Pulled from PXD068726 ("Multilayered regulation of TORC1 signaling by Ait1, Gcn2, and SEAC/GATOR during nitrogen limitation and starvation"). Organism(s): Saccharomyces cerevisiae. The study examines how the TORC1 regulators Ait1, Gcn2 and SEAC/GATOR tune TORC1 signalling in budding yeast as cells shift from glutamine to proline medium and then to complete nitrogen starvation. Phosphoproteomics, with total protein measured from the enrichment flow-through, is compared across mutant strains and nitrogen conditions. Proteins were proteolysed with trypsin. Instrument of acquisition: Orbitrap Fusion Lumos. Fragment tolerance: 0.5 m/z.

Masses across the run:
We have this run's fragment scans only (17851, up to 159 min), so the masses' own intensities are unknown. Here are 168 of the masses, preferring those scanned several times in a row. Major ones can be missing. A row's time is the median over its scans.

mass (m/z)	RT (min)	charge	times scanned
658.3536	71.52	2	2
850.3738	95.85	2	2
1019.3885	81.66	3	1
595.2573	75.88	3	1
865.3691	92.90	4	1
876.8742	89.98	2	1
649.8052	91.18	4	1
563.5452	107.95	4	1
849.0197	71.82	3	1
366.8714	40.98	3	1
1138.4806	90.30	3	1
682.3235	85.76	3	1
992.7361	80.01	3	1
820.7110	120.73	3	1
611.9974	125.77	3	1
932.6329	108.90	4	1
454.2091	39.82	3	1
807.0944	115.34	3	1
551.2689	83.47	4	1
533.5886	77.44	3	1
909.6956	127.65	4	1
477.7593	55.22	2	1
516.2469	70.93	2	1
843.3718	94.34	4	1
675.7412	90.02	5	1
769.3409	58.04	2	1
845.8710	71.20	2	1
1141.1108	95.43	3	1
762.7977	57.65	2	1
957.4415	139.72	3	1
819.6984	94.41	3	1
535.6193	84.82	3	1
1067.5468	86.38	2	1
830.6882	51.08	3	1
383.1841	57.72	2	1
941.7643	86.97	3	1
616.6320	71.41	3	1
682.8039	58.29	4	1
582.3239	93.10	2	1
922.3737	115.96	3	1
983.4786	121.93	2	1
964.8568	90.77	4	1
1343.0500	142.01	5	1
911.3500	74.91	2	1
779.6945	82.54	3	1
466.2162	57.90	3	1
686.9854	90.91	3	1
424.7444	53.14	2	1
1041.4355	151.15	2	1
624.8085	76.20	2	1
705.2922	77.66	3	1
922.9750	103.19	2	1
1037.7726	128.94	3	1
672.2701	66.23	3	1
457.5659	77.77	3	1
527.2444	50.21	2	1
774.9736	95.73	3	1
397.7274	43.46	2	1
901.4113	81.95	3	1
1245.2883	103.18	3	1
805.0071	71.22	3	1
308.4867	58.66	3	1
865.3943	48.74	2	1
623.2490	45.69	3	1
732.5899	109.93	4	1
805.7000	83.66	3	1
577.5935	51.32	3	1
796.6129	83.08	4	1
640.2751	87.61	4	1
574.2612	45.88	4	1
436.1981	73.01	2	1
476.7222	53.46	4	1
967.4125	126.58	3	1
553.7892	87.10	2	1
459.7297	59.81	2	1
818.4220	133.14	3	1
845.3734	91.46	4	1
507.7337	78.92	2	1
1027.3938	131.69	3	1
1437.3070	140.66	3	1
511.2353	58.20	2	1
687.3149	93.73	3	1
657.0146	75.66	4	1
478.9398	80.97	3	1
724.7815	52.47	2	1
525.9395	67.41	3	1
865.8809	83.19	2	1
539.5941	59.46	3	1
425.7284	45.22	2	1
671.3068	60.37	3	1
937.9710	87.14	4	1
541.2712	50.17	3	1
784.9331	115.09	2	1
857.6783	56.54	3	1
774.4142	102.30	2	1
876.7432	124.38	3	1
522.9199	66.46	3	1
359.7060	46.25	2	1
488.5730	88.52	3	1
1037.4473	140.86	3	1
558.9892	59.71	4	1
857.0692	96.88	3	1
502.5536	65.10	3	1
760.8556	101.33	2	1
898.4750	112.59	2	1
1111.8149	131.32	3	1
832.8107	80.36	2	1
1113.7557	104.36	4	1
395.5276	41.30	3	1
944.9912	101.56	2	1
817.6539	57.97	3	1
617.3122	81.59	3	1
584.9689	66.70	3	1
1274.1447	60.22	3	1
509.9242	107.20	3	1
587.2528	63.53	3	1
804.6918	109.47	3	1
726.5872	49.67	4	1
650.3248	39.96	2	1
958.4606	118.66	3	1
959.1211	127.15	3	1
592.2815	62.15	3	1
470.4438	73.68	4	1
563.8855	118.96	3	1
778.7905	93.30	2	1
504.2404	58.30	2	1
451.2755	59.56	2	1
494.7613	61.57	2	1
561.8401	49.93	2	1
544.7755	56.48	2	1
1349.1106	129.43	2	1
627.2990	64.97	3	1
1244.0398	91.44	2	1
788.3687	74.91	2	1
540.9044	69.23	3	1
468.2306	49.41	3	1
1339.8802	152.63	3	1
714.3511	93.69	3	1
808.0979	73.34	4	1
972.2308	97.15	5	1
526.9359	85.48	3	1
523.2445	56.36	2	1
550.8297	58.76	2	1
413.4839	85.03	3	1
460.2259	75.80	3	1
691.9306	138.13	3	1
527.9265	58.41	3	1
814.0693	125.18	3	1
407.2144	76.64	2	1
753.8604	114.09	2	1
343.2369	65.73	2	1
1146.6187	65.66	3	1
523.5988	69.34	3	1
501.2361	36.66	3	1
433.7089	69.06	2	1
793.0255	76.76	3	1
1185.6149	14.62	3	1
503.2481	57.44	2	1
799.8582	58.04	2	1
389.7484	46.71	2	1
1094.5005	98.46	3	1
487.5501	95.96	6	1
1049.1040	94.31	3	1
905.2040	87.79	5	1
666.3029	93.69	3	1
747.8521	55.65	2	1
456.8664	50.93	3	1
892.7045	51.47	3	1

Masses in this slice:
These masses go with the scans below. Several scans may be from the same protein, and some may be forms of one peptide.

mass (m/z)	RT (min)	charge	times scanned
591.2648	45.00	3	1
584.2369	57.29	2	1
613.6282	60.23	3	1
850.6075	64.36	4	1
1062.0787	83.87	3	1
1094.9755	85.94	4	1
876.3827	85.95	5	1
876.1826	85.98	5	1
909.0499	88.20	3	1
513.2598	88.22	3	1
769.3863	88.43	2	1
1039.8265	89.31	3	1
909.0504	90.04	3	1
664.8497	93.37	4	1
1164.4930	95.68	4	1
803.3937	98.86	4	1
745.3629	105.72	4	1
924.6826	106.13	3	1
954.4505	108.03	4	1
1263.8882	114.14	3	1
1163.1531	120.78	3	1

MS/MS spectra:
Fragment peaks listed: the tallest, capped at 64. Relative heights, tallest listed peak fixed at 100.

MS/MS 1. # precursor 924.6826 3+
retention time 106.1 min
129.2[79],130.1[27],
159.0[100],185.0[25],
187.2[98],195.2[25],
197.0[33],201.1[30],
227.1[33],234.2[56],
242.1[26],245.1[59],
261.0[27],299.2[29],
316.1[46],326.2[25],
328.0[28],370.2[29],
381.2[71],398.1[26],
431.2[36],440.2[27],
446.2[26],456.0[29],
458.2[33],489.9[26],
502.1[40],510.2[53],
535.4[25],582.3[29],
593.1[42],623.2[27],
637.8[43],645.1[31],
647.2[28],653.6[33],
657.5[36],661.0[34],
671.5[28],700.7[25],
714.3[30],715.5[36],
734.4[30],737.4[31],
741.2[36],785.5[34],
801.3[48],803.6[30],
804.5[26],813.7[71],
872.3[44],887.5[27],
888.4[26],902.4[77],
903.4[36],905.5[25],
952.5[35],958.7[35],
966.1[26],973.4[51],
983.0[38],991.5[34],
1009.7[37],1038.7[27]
Fragment assignments: 159.0 a2, 187.2 b2, 902.4 y8, 381.2 y3, 234.2 y2, 510.2 y4, 801.3 y7, 316.1 b3, 431.2 b4, 903.4 y8 13C, 714.3 y6, 803.6 y16++
Call: DAEDETS[Phospho]S[Phospho]DGSKSDGSAATSGFEFSK
Match probability: 10%
Alternatives: DAEDETS[Phospho]SDGSKS[Phospho]DGSAATSGFEFSK (prob. 10%); DAEDETS[Phospho]SDGS[Phospho]KSDGSAATSGFEFSK (prob. 10%); DAEDETS[Phospho]SDGSKSDGS[Phospho]AATSGFEFSK (prob. 10%)
Source protein: 26S proteasome regulatory subunit RPN1 (RPN1, P38764), if the peptide is right

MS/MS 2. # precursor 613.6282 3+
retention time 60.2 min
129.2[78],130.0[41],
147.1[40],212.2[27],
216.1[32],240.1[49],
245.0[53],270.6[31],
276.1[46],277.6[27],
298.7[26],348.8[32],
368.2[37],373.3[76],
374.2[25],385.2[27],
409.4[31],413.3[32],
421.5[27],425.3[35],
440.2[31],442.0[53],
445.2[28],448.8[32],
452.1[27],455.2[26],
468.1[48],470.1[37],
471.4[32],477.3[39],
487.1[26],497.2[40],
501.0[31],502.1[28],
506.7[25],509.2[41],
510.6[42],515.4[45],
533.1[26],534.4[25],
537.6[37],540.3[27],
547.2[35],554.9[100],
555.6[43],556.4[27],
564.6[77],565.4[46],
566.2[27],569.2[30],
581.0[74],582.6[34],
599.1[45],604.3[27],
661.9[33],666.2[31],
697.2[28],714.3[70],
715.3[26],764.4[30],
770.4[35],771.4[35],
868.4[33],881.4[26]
Fragment assignments: 129.2 b2++ or y1-H2O, 373.3 y3, 581.0 parent-H3PO4+++, 714.3 b6, 276.1 y2, 599.1 b5, 147.1 y1, 868.4 y7, 764.4 y6-NH3, 540.3 y4, 385.2 b3, 715.3 b6 13C, 374.2 y3 13C
Call: KQQTIDEQSQIS[Phospho]PEK
Match probability: 99%
Source protein: 26S proteasome regulatory subunit RPN1 (RPN1, P38764)

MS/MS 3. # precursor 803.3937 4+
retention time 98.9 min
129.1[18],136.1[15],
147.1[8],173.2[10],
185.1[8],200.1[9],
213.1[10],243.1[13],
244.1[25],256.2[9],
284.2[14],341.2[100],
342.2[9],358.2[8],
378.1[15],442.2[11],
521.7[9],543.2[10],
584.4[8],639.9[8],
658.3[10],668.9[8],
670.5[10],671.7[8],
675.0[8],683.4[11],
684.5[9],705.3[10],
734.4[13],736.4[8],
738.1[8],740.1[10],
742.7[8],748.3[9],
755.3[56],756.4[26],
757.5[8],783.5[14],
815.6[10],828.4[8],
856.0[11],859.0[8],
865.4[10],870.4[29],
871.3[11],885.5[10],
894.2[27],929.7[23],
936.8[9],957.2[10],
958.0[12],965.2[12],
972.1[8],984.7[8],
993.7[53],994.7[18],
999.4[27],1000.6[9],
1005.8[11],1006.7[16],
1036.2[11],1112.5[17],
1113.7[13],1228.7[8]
Fragment assignments: 341.2 y3, 755.3 y7, 993.7 b18++, 870.4 y8, 999.4 y9, 756.4 y7 13C, 244.1 y2, 929.7 b16++, 129.1 y1-H2O, 1112.5 y10, 136.1 imm. Y, 378.1 y7++, 783.5 b14++, 1113.7 y10 13C, 965.2 b17++, 856.0 b15-H2O++, 683.4 b12++, 871.3 y8 13C, 442.2 y4, 658.3 y6, 543.2 y5, 865.4 b15++, 740.1 b13++, 1000.6 y9 13C, 200.1 b2, 147.1 y1
Call: AKPWSTDENQAHISYEAGILEDPDTTPPK
Match probability: 99%
Source protein: Argininosuccinate synthase (ARG1, P22768)

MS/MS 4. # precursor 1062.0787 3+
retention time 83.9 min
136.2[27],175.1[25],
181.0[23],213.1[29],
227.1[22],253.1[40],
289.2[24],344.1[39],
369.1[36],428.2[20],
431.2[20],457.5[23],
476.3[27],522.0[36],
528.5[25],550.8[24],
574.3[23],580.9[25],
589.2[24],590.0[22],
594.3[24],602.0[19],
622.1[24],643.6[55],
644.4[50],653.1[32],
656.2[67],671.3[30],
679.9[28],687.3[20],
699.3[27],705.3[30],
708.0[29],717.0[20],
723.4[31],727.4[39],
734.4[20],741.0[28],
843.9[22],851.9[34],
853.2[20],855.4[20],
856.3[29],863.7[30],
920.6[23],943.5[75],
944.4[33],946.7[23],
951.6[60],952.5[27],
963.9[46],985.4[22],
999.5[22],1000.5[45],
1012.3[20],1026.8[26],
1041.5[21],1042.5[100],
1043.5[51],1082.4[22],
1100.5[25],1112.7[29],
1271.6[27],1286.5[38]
Fragment assignments: 1042.5 y10, 943.5 y9, 656.2 y6, 1043.5 y10 13C, 727.4 y7, 522.0 y10++, 369.1 y3, 944.4 y9 13C, 856.3 y8, 1112.7 y21++, 136.2 imm. Y, 476.3 b4, 1271.6 y12, 175.1 y1, 843.9 y16-H2O++
Call: SC[Carbamidomethyl]NNDDSS[Phospho]PYTASSMNTNDVSEAGTEGHR at M+1
Match probability: 30%
Alternatives: SC[Carbamidomethyl]NNDDSSPYTASS[Phospho]MNTNDVSEAGTEGHR at M+1 (prob. 20%); SC[Carbamidomethyl]NNDDSSPYTASSMNT[Phospho]NDVSEAGTEGHR at M+1 (prob. 15%); S[Phospho]C[Carbamidomethyl]NNDDSSPYTASSMNTNDVSEAGTEGHR at M+1 (prob. 5%)
Source protein: Eisosome protein SEG2 (SEG2, P34250), if the peptide is right

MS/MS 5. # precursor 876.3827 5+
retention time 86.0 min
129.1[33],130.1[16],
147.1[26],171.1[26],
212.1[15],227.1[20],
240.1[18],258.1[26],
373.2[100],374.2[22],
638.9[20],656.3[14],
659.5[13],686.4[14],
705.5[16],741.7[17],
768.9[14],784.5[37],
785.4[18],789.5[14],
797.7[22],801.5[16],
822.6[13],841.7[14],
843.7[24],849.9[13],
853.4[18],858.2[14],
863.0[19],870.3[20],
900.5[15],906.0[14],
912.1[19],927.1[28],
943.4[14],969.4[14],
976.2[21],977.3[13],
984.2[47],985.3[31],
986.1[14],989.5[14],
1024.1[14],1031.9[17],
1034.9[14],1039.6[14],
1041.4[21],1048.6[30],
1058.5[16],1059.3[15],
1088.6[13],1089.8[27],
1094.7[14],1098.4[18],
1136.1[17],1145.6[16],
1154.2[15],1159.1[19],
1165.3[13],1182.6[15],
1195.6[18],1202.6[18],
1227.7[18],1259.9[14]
Fragment assignments: 373.2 y3, 984.2 y18++, 784.5 y14++, 129.1 y1-H2O, 1048.6 y19++, 258.1 y2-H2O, 171.1 b2, 147.1 y1, 374.2 y3 13C, 1041.4 y9-NH3, 240.1 b3-H3PO4, 1098.4 y20++, 1058.5 y9, 1182.6 b12-H3PO4, 943.4 y8, 656.3 y6-NH3
Call: IGS[Phospho]SADVIRADDDVSNNDEEVENGLDHGNSNDRNNADPEK at M+1
Match probability: 70%
Alternatives: IGSS[Phospho]ADVIRADDDVSNNDEEVENGLDHGNSNDRNNADPEK at M+1 (prob. 10%); IGSSADVIRADDDVS[Phospho]NNDEEVENGLDHGNSNDRNNADPEK at M+1 (prob. 5%)
Source protein: E3 ubiquitin-protein ligase TOM1 (TOM1, Q03280)

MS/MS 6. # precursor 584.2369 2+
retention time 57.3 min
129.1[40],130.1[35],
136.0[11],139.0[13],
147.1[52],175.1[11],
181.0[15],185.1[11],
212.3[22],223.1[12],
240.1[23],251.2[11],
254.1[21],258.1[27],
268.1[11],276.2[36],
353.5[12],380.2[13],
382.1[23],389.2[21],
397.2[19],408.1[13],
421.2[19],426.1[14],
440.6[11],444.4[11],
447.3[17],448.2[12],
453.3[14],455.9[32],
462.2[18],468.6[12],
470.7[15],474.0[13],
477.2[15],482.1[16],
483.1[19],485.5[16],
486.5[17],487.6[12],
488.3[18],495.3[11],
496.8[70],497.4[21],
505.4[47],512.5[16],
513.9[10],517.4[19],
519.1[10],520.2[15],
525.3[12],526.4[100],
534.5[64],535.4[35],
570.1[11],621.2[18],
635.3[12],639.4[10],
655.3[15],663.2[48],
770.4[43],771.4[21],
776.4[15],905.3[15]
Fragment assignments: 526.4 y4, 147.1 y1, 770.4 y6, 129.1 y1-H2O, 276.2 y2, 258.1 y2-H2O, 771.4 y6 13C, 389.2 y3, 655.3 y5, 380.2 b3-H2O
Call: [Acetyl]-S[Phospho]STDEHIEK
Match probability: 70%
Alternatives: [Acetyl]-SST[Phospho]DEHIEK (prob. 15%); [Acetyl]-SS[Phospho]TDEHIEK (prob. 10%)
Source protein: ATP-dependent permease PDR12 (PDR12, Q02785)

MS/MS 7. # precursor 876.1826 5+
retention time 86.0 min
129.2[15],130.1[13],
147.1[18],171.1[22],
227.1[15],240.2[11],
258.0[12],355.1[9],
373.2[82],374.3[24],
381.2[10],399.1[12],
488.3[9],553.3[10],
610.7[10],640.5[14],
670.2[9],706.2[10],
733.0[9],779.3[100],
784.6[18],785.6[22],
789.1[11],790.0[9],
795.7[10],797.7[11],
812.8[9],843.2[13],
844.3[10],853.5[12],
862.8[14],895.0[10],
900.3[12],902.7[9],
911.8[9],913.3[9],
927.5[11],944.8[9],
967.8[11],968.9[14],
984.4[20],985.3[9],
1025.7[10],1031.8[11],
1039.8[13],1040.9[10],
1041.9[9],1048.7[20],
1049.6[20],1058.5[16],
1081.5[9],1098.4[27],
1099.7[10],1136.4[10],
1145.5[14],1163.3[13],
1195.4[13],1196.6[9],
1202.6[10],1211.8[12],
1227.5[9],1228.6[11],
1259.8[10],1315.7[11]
Fragment assignments: 373.2 y3, 1098.4 y20++, 374.3 y3 13C, 171.1 b2, 1048.7 y19++, 147.1 y1, 784.6 y14++, 1058.5 y9, 129.2 y1-H2O, 240.2 b3-H3PO4, 895.0 y24+++, 1227.5 y22++, 488.3 y4, 355.1 y3-H2O
Call: IGS[Phospho]SADVIRADDDVSNNDEEVENGLDHGNSNDRNNADPEK
Match probability: 40%
Alternatives: IGSSADVIRADDDVS[Phospho]NNDEEVENGLDHGNSNDRNNADPEK (prob. 35%); IGSS[Phospho]ADVIRADDDVSNNDEEVENGLDHGNSNDRNNADPEK (prob. 10%)
Source protein: E3 ubiquitin-protein ligase TOM1 (TOM1, Q03280)

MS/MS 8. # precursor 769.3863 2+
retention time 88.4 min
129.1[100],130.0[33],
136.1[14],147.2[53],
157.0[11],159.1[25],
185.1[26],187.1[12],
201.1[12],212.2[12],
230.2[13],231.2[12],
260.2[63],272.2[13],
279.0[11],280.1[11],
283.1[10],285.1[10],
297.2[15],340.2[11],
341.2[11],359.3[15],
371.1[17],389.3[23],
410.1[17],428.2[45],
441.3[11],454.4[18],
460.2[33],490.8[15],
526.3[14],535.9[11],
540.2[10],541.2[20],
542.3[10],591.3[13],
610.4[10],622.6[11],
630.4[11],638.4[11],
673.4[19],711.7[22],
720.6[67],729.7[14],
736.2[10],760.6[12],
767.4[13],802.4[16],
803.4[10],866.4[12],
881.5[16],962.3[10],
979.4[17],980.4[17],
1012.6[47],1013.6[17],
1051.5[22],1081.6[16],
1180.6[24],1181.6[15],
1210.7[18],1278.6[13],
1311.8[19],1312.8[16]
Fragment assignments: 129.1 y1-H2O, 720.6 parent-H3PO4++, 260.2 y2, 147.2 y1, 1012.6 y9, 428.2 b4-H3PO4, 460.2 y4, 1180.6 b11-H3PO4, 389.3 y3, 1051.5 b10-H3PO4, 673.4 y6, 1311.8 y12-H3PO4, 1210.7 y11-H3PO4, 980.4 b9-H3PO4, 979.4 b8, 1013.6 y9 13C, 802.4 y7, 881.5 b8-H3PO4, 1081.6 y10-H3PO4, 1312.8 y12-H3PO4 13C, 359.3 b3, 1181.6 b11-H3PO4 13C, 526.3 b4, 230.2 b2, 1278.6 b11, 767.4 b7-H3PO4, 212.2 b2-H2O, 760.6 parent-H2O++, 638.4 b6-H3PO4, 441.3 b8-H3PO4++, 803.4 y7 13C, 736.2 b6
Call: KTES[Phospho]PLENVAELK
Match probability: 99%
Source protein: RNA polymerase II degradation factor 1 (DEF1, P35732)

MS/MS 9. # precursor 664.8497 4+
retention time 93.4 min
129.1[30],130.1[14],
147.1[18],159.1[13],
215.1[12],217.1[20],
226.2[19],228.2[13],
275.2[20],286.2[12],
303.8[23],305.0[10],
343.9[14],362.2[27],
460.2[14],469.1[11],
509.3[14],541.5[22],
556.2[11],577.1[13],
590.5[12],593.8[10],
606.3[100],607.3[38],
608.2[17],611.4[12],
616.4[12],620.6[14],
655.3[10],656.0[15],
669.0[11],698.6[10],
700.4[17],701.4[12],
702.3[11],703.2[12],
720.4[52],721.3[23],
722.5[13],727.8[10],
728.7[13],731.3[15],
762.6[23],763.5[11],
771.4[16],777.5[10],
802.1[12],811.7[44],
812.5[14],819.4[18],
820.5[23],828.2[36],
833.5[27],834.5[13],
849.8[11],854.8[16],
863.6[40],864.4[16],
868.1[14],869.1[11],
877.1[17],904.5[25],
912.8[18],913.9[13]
Fragment assignments: 606.3 y5, 720.4 y6, 863.6 b17-H3PO4++, 607.3 y5 13C, 828.2 b16-H3PO4++, 129.1 y1-H2O, 362.2 y3, 833.5 y7, 904.5 y8, 303.8 y5++, 721.3 y6 13C, 820.5 b15++, 275.2 y2, 226.2 b2, 147.1 y1, 877.1 b16++, 771.4 b15-H3PO4++, 460.2 b4, 509.3 y4, 834.5 y7 13C, 669.0 b12++
Call: KPPHSQGKIS[Phospho]PVSESLAINPFSQK
Match probability: 70%
Alternatives: KPPHS[Phospho]QGKISPVSESLAINPFSQK (prob. 15%); KPPHSQGKISPVS[Phospho]ESLAINPFSQK (prob. 10%)
Source protein: mRNA transport factor GFD1 (GFD1, Q04839)

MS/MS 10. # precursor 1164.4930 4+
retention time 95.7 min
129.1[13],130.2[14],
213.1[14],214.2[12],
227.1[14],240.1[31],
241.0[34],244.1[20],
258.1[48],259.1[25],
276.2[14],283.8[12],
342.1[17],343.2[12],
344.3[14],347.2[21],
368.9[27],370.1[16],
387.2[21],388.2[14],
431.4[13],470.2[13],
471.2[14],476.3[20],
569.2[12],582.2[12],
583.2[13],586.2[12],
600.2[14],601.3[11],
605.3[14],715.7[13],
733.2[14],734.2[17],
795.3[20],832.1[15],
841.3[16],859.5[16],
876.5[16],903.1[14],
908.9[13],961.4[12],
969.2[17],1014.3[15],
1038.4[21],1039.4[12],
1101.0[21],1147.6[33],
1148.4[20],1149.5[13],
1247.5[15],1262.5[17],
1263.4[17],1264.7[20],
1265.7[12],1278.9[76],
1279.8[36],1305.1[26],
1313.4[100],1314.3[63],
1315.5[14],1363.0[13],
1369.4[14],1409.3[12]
Fragment assignments: 1313.4 y22++ or y23-H3PO4++, 258.1 y2-H2O, 1147.6 y10, 347.2 y3, 1101.0 y19++, 476.3 y4, 1264.7 y22-H3PO4++, 1148.4 y10 13C, 1262.5 y11, 859.5 b8, 841.3 b8-H2O, 600.2 b5, 471.2 b4, 733.2 y6, 605.3 y5, 130.2 y1-NH3, 276.2 y2, 583.2 b5-NH3, 129.1 y1-H2O, 961.4 y8
Call: VNEQETSAQEQEEETAEPS[Phospho]EENEDRVPEVDGEEVQEEAEK
Match probability: 50%
Alternatives: VNEQETS[Phospho]AQEQEEETAEPSEENEDRVPEVDGEEVQEEAEK (prob. 15%); VNEQETSAQEQEEET[Phospho]AEPSEENEDRVPEVDGEEVQEEAEK (prob. 15%); VNEQET[Phospho]SAQEQEEETAEPSEENEDRVPEVDGEEVQEEAEK (prob. 5%)
Source protein: RNA polymerase II degradation factor 1 (DEF1, P35732)

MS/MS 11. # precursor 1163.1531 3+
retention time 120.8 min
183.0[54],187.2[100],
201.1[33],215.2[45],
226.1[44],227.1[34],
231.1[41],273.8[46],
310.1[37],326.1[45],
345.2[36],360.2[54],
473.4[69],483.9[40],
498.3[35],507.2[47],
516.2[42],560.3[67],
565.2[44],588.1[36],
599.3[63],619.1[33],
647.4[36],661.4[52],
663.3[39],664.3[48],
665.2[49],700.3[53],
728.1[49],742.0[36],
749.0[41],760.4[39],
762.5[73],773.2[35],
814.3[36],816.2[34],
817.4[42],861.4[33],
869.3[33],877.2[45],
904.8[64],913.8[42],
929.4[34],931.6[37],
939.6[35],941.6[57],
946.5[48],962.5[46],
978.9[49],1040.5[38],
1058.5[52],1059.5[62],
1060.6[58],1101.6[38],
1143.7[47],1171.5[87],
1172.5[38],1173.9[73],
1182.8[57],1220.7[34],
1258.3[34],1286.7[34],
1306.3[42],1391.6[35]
Fragment assignments: 1171.5 b10, 762.5 y7, 473.4 y4, 560.3 y5, 360.2 y3, 1058.5 b9, 661.4 y6, 946.5 y9-H3PO4, 877.2 y8, 1172.5 b10 13C, 814.3 b7, 929.4 b8
Call: IAHTEFDDELFTEDDGYNSQDS[Phospho]DTTSLNAR at M+1
Match probability: 65%
Alternatives: IAHTEFDDELFTEDDGYNS[Phospho]QDSDTTSLNAR at M+1 (prob. 15%); IAHTEFDDELFT[Phospho]EDDGYNSQDSDTTSLNAR at M+1 (prob. 5%)
Source protein: Vacuolar protein sorting-associated protein 17 (VPS17, P32913)

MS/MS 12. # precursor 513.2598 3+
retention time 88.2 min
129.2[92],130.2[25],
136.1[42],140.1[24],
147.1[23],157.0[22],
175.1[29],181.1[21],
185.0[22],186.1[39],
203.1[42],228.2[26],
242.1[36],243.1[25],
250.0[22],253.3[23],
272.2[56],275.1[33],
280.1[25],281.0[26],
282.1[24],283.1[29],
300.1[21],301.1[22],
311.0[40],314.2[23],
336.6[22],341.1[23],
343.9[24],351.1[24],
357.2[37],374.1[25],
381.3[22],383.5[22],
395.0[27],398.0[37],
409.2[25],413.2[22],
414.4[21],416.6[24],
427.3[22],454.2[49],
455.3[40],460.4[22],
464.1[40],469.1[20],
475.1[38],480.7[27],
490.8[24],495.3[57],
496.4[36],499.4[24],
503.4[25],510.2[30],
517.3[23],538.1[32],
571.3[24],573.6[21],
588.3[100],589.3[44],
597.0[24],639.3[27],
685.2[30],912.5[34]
Fragment assignments: 588.3 y5, 589.3 y5 13C, 311.0 b2, 398.0 b3, 275.1 y2, 510.2 b5-H3PO4, 283.1 a2, 480.7 parent-H3PO4+++, 639.3 b6-H3PO4, 571.3 y5-NH3 or y10++, 517.3 y4, 147.1 y1, 300.1 b3-H3PO4
Call: T[Phospho]ESPLENVAELKK
Match probability: 50%
Alternatives: TES[Phospho]PLENVAELKK (prob. 45%)
Source protein: RNA polymerase II degradation factor 1 (DEF1, P35732)

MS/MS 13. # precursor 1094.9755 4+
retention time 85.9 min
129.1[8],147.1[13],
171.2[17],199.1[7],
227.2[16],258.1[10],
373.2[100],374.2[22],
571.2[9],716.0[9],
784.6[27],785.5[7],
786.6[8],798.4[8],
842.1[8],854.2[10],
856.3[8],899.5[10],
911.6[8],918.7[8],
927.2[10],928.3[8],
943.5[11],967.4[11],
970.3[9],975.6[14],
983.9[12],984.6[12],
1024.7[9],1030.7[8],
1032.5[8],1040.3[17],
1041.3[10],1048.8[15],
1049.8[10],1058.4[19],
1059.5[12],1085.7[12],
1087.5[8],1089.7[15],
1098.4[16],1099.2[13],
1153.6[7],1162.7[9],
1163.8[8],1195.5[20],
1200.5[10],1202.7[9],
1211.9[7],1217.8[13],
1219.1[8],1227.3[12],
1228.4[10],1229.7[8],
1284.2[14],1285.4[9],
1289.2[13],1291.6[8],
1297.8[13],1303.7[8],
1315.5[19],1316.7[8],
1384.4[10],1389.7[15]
Fragment assignments: 373.2 y3, 784.6 y14++, 374.2 y3 13C, 1315.5 b13, 1058.4 y9, 171.2 b2, 1098.4 y29+++ or y20++, 147.1 y1, 1085.7 b11, 1059.5 y9 13C, 1227.3 y22++, 983.9 y18++, 943.5 y8, 899.5 b9, 258.1 b3, 1200.5 b12, 1162.7 y21++, 716.0 y13++, 856.3 b17-H3PO4++, 1316.7 b13 13C, 1291.6 b24++, 842.1 y15++, 129.1 y1-H2O, 1153.6 y21-H2O++
Call: IGSSADVIRADDDVS[Phospho]NNDEEVENGLDHGNSNDRNNADPEK
Match probability: 95%
Source protein: E3 ubiquitin-protein ligase TOM1 (TOM1, Q03280)

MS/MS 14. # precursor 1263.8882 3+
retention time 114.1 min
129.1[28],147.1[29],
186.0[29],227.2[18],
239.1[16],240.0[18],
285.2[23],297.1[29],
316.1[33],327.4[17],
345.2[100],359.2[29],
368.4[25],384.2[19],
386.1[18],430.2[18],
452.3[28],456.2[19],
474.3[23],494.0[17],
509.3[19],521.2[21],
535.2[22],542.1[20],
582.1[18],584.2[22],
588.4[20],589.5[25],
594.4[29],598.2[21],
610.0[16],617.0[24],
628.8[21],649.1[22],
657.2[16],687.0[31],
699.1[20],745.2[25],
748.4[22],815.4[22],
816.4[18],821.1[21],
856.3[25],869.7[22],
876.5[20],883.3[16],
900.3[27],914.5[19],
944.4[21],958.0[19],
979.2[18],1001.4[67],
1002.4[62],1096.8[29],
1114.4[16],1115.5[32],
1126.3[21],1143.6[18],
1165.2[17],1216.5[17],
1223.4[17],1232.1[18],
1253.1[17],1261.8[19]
Fragment assignments: 345.2 y3, 1001.4 y9, 147.1 y1, 186.0 a2, 129.1 y1-H2O, 474.3 y4, 815.4 y7, 944.4 y8, 588.4 y5, 456.2 y4-H2O, 958.0 b18-H2O++, 1216.5 b11, 1223.4 y22++, 657.2 b6
Call: NVKGEEDADEEETAEGQTNSIS[Phospho]DFLGEQVNEPTK
Match probability: 30%
Alternatives: NVKGEEDADEEETAEGQTNS[Phospho]ISDFLGEQVNEPTK (prob. 25%); NVKGEEDADEEET[Phospho]AEGQTNSISDFLGEQVNEPTK (prob. 20%); NVKGEEDADEEETAEGQT[Phospho]NSISDFLGEQVNEPTK (prob. 10%)
Source protein: 26S proteasome regulatory subunit RPN1 (RPN1, P38764)

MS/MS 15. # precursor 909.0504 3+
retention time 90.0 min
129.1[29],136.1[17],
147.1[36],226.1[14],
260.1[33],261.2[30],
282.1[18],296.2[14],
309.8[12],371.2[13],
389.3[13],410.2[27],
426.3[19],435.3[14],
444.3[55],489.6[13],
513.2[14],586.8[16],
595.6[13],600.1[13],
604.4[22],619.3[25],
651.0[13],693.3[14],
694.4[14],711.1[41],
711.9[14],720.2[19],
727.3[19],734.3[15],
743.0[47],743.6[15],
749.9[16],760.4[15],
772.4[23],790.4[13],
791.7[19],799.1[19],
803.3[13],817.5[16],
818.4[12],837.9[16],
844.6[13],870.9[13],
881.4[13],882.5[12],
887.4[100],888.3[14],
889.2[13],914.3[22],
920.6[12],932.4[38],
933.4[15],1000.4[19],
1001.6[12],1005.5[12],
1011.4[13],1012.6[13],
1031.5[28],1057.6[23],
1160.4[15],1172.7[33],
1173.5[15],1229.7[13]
Fragment assignments: 887.4 b8, 444.3 b8++, 932.4 y8-H3PO4, 147.1 y1, 260.1 y2, 1172.7 b11, 129.1 y1-H2O, 1031.5 y9-H3PO4, 619.3 y5, 772.4 b7, 1057.6 b10, 799.1 b14++ or b15-H3PO4++, 1000.4 b9, 586.8 b11++, 749.9 b14-H3PO4++, 1173.5 b11 13C, 933.4 y8-H3PO4 13C, 734.3 y6, 888.3 b8 13C, 803.3 y7-H3PO4, 651.0 b12++, 389.3 y3, 870.9 y15-H3PO4++
Call: KRDAETADIGDQS[Phospho]EVES[Phospho]DTEELK
Match probability: 98%
Source protein: Protein MAK11 (MAK11, P20484)

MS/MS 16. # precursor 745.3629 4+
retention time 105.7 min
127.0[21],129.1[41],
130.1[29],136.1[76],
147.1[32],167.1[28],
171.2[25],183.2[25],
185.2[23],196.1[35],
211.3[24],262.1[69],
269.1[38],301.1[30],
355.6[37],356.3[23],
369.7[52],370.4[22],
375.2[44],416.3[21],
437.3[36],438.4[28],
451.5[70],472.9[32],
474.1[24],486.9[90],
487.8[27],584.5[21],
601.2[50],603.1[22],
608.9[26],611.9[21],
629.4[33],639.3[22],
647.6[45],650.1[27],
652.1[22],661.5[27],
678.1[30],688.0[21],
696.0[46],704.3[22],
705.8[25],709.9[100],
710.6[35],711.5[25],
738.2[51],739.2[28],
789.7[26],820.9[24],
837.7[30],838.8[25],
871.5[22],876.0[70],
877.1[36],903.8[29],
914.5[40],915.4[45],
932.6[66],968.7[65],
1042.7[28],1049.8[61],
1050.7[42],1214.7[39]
Fragment assignments: 136.1 imm. Y, 876.0 y16++, 262.1 y2, 932.6 y17++, 1049.8 y19++, 375.2 y3, 129.1 y1-H2O, 914.5 y8, 1214.7 y11, 269.1 b2, 147.1 y1, 903.8 y24+++, 1042.7 y9, 789.7 y14++, 171.2 b2-H3PO4, 704.3 y6, 871.5 y23+++, 584.5 y16+++
Call: TS[Phospho]PVDYHYAIGDLNHGDKPITEVIDK at M+1
Match probability: 90%
Source protein: Serine/threonine-protein kinase KIN4 (KIN4, Q01919)

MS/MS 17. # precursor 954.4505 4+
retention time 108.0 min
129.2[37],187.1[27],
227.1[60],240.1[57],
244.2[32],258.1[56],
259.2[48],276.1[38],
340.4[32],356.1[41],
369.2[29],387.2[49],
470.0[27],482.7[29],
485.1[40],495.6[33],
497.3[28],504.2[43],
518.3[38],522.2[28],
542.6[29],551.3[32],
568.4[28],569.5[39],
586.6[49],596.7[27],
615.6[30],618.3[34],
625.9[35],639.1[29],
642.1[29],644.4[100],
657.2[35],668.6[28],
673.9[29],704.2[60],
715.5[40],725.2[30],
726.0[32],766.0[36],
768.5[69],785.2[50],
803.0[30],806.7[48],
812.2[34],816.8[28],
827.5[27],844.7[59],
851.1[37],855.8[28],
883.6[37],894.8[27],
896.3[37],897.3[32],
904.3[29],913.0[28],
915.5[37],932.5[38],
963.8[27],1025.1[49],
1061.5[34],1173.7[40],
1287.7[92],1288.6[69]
Fragment assignments: 644.4 y11++, 1287.7 y11, 1288.6 y11 13C, 704.2 y6, 258.1 b2, 586.6 b10++, 504.2 y4, 485.1 b4, 932.5 y8, 276.1 y2, 1061.5 y9, 551.3 b9++
Call: EQVKEEEQTAEELEQEQDNVAAPEEEVTVVEEK
Match probability: 90%
Source protein: RNA polymerase II degradation factor 1 (DEF1, P35732)

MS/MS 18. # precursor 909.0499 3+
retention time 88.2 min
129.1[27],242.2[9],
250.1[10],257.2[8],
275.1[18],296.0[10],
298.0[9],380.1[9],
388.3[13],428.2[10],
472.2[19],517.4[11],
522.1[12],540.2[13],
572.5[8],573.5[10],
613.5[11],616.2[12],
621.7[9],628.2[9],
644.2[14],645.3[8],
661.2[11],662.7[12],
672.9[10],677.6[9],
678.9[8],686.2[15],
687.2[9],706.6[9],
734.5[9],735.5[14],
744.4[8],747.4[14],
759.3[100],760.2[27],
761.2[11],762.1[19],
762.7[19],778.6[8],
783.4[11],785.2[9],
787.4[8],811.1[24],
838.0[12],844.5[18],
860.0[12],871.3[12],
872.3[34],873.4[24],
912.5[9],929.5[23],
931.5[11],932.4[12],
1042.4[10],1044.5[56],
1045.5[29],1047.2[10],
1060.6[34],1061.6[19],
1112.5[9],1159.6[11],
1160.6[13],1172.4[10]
Fragment assignments: 759.3 b7, 1044.5 b10, 1060.6 y9-H3PO4, 872.3 b8, 1045.5 b10 13C, 760.2 b7 13C, 129.1 a1 or y1-H2O, 873.4 b8 13C, 929.5 b9, 472.2 b4, 1061.6 y9-H3PO4 13C, 275.1 y2, 735.5 b14-H3PO4++, 644.2 b6, 747.4 y6, 388.3 y3, 932.4 b16++, 616.2 a6, 1159.6 y10-H3PO4, 931.5 y8-H3PO4, 517.4 y4, 1172.4 b11, 380.1 b7++, 257.2 y2-H2O
Call: RDAETADIGDQS[Phospho]EVES[Phospho]DTEELKK
Match probability: 95%
Source protein: Protein MAK11 (MAK11, P20484)

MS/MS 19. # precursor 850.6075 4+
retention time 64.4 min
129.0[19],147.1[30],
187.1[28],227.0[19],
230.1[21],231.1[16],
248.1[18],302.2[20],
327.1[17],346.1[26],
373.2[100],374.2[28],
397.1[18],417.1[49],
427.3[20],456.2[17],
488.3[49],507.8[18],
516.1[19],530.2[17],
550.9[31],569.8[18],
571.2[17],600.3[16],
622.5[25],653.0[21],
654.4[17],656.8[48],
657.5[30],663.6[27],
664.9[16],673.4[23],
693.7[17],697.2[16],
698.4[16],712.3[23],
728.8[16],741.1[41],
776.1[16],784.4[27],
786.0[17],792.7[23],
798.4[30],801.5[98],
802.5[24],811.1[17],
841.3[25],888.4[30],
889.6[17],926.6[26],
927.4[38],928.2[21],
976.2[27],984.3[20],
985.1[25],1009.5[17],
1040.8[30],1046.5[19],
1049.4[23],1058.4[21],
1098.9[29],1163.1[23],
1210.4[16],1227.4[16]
Fragment assignments: 373.2 y3, 417.1 b4, 488.3 y4, 656.8 y18+++, 927.4 y17++, 147.1 y1, 187.1 b2, 374.2 y3 13C, 985.1 b18++, 673.4 y6, 1049.4 y19++, 1058.4 b10-NH3 or y9, 302.2 b3, 516.1 b5, 1227.4 y22++
Call: ADDDVSNNDEEVENGLDHGNSN[Deamidated]DRNNADPEK
Match probability: 25%
Alternatives: ADDDVSNNDEEVEN[Deamidated]GLDHGNSNDRNNADPEK (prob. 25%); ADDDVSNNDEEVENGLDHGNSNDRN[Deamidated]NADPEK (prob. 15%); ADDDVSNNDEEVENGLDHGN[Deamidated]SNDRNNADPEK (prob. 10%)
Source protein: E3 ubiquitin-protein ligase TOM1 (TOM1, Q03280), if the peptide is right

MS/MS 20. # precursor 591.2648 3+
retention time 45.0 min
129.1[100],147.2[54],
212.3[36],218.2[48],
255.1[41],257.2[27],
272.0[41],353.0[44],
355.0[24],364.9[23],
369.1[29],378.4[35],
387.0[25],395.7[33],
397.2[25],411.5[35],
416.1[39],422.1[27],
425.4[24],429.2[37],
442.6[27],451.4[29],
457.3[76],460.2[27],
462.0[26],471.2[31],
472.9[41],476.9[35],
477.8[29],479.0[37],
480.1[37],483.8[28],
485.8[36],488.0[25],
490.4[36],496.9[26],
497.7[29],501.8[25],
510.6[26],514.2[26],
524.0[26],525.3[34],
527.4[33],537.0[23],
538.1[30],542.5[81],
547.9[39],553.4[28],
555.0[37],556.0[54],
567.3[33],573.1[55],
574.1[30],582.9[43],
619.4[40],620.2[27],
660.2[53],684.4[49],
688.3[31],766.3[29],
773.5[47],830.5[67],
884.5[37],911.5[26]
Fragment assignments: 129.1 y1-H2O or b2++, 147.2 y1, 218.2 y2, 773.5 b6, 451.4 b7++ or y8-H3PO4++, 257.2 b2, 462.0 y4
Call: KKEEEEQLS[Phospho]EEDAK
Match probability: 99%
Source protein: 26S proteasome regulatory subunit RPN1 (RPN1, P38764)

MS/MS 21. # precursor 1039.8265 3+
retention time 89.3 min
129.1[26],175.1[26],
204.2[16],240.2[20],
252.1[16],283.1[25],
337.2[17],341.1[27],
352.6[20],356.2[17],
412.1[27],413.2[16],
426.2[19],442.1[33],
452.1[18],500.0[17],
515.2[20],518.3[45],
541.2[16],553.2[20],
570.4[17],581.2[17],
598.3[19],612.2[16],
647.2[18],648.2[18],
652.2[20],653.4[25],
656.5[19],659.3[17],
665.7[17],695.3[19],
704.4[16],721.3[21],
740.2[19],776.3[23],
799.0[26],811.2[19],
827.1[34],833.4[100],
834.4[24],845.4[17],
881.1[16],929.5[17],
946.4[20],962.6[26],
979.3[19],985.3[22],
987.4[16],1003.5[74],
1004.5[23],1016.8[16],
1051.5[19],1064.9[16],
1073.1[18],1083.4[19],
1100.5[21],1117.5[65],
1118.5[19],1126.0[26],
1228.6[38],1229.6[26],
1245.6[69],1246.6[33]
Fragment assignments: 833.4 y8, 1003.5 y10, 1245.6 y12, 1117.5 y11, 518.3 y5, 1228.6 y12-NH3, 1246.6 y12 13C, 129.1 a2, 175.1 y1, 1229.6 y12-NH3 13C, 834.4 y8 13C, 776.3 y7, 1004.5 y10 13C, 1100.5 y11-NH3, 515.2 b5, 946.4 y9, 240.2 b3-H2O, 598.3 b6-H2O, 1118.5 y11 13C, 647.2 y6, 845.4 b9, 659.3 a7
Call: VGTEQTAASVQDN[Deamidated]GTANNIQNGLGEEGNATR
Match probability: 60%
Alternatives: VGTEQTAASVQDNGTAN[Deamidated]NIQNGLGEEGNATR (prob. 10%); VGTEQTAASVQDNGTANNIQN[Deamidated]GLGEEGNATR (prob. 5%); VGTEQTAASVQDNGTANN[Deamidated]IQNGLGEEGNATR (prob. 5%)
Source protein: Vacuolar protein sorting-associated protein 17 (VPS17, P32913)

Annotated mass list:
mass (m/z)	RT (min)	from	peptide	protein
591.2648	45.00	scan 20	KKEEEEQLS[Phospho]EEDAK	RPN1
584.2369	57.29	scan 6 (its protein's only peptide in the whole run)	[Acetyl]-S[Phospho]STDEHIEK (site uncertain)	PDR12 (rests on one peptide)
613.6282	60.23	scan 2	KQQTIDEQSQIS[Phospho]PEK	RPN1
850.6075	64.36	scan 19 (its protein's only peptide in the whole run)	ADDDVSNNDEEVENGLDHGNSN[Deamidated]DRNNADPEK (only a guess)	TOM1, if the peptide is right (rests on one peptide)
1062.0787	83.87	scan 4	SC[Carbamidomethyl]NNDDSS[Phospho]PYTASSMNTNDVSEAGTEGHR at M+1 (only a guess)	SEG2, if the peptide is right
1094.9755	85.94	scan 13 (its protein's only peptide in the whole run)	IGSSADVIRADDDVS[Phospho]NNDEEVENGLDHGNSNDRNNADPEK	TOM1 (rests on one peptide)
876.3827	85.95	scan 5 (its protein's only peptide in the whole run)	IGS[Phospho]SADVIRADDDVSNNDEEVENGLDHGNSNDRNNADPEK at M+1 (site uncertain)	TOM1 (rests on one peptide)
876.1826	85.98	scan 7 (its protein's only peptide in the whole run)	IGS[Phospho]SADVIRADDDVSNNDEEVENGLDHGNSNDRNNADPEK (site uncertain)	TOM1 (rests on one peptide)
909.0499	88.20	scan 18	RDAETADIGDQS[Phospho]EVES[Phospho]DTEELKK	MAK11
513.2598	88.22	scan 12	T[Phospho]ESPLENVAELKK (site uncertain)	DEF1
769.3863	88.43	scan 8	KTES[Phospho]PLENVAELK	DEF1
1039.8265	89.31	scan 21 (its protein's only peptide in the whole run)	VGTEQTAASVQDN[Deamidated]GTANNIQNGLGEEGNATR (uncertain)	VPS17 (rests on one peptide)
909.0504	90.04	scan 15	KRDAETADIGDQS[Phospho]EVES[Phospho]DTEELK	MAK11
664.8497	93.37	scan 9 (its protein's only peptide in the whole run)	KPPHSQGKIS[Phospho]PVSESLAINPFSQK (site uncertain)	GFD1 (rests on one peptide)
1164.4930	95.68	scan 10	VNEQETSAQEQEEETAEPS[Phospho]EENEDRVPEVDGEEVQEEAEK (site uncertain)	DEF1
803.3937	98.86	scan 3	AKPWSTDENQAHISYEAGILEDPDTTPPK	ARG1
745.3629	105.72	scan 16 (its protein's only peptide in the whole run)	TS[Phospho]PVDYHYAIGDLNHGDKPITEVIDK at M+1	KIN4 (rests on one peptide)
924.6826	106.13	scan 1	DAEDETS[Phospho]S[Phospho]DGSKSDGSAATSGFEFSK (only a guess)	RPN1, if the peptide is right
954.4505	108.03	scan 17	EQVKEEEQTAEELEQEQDNVAAPEEEVTVVEEK	DEF1
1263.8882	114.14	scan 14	NVKGEEDADEEETAEGQTNSIS[Phospho]DFLGEQVNEPTK (site uncertain)	RPN1
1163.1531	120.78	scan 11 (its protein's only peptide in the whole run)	IAHTEFDDELFTEDDGYNSQDS[Phospho]DTTSLNAR at M+1 (site uncertain)	VPS17 (rests on one peptide)

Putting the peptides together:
- Scans 2, 14 and 20: 3 peptides of 26S proteasome regulatory subunit RPN1 (RPN1, P38764). These scans cover residues 8-22, 31-44 and 628-661 of its 993 residues. Scan 1 may belong here too.
- Scans 8, 10, 12 and 17: 4 peptides of RNA polymerase II degradation factor 1 (DEF1, P35732). These scans cover residues 257-270, 289-328 and 330-362 of its 738 residues.
- Scans 11 and 21: 2 peptides of Vacuolar protein sorting-associated protein 17 (VPS17, P32913). These scans cover residues 44-74 and 511-540 of its 551 residues.
- Scans 15 and 18: 2 peptides of Protein MAK11 (MAK11, P20484). These scans cover residues 364-387 of its 414 residues.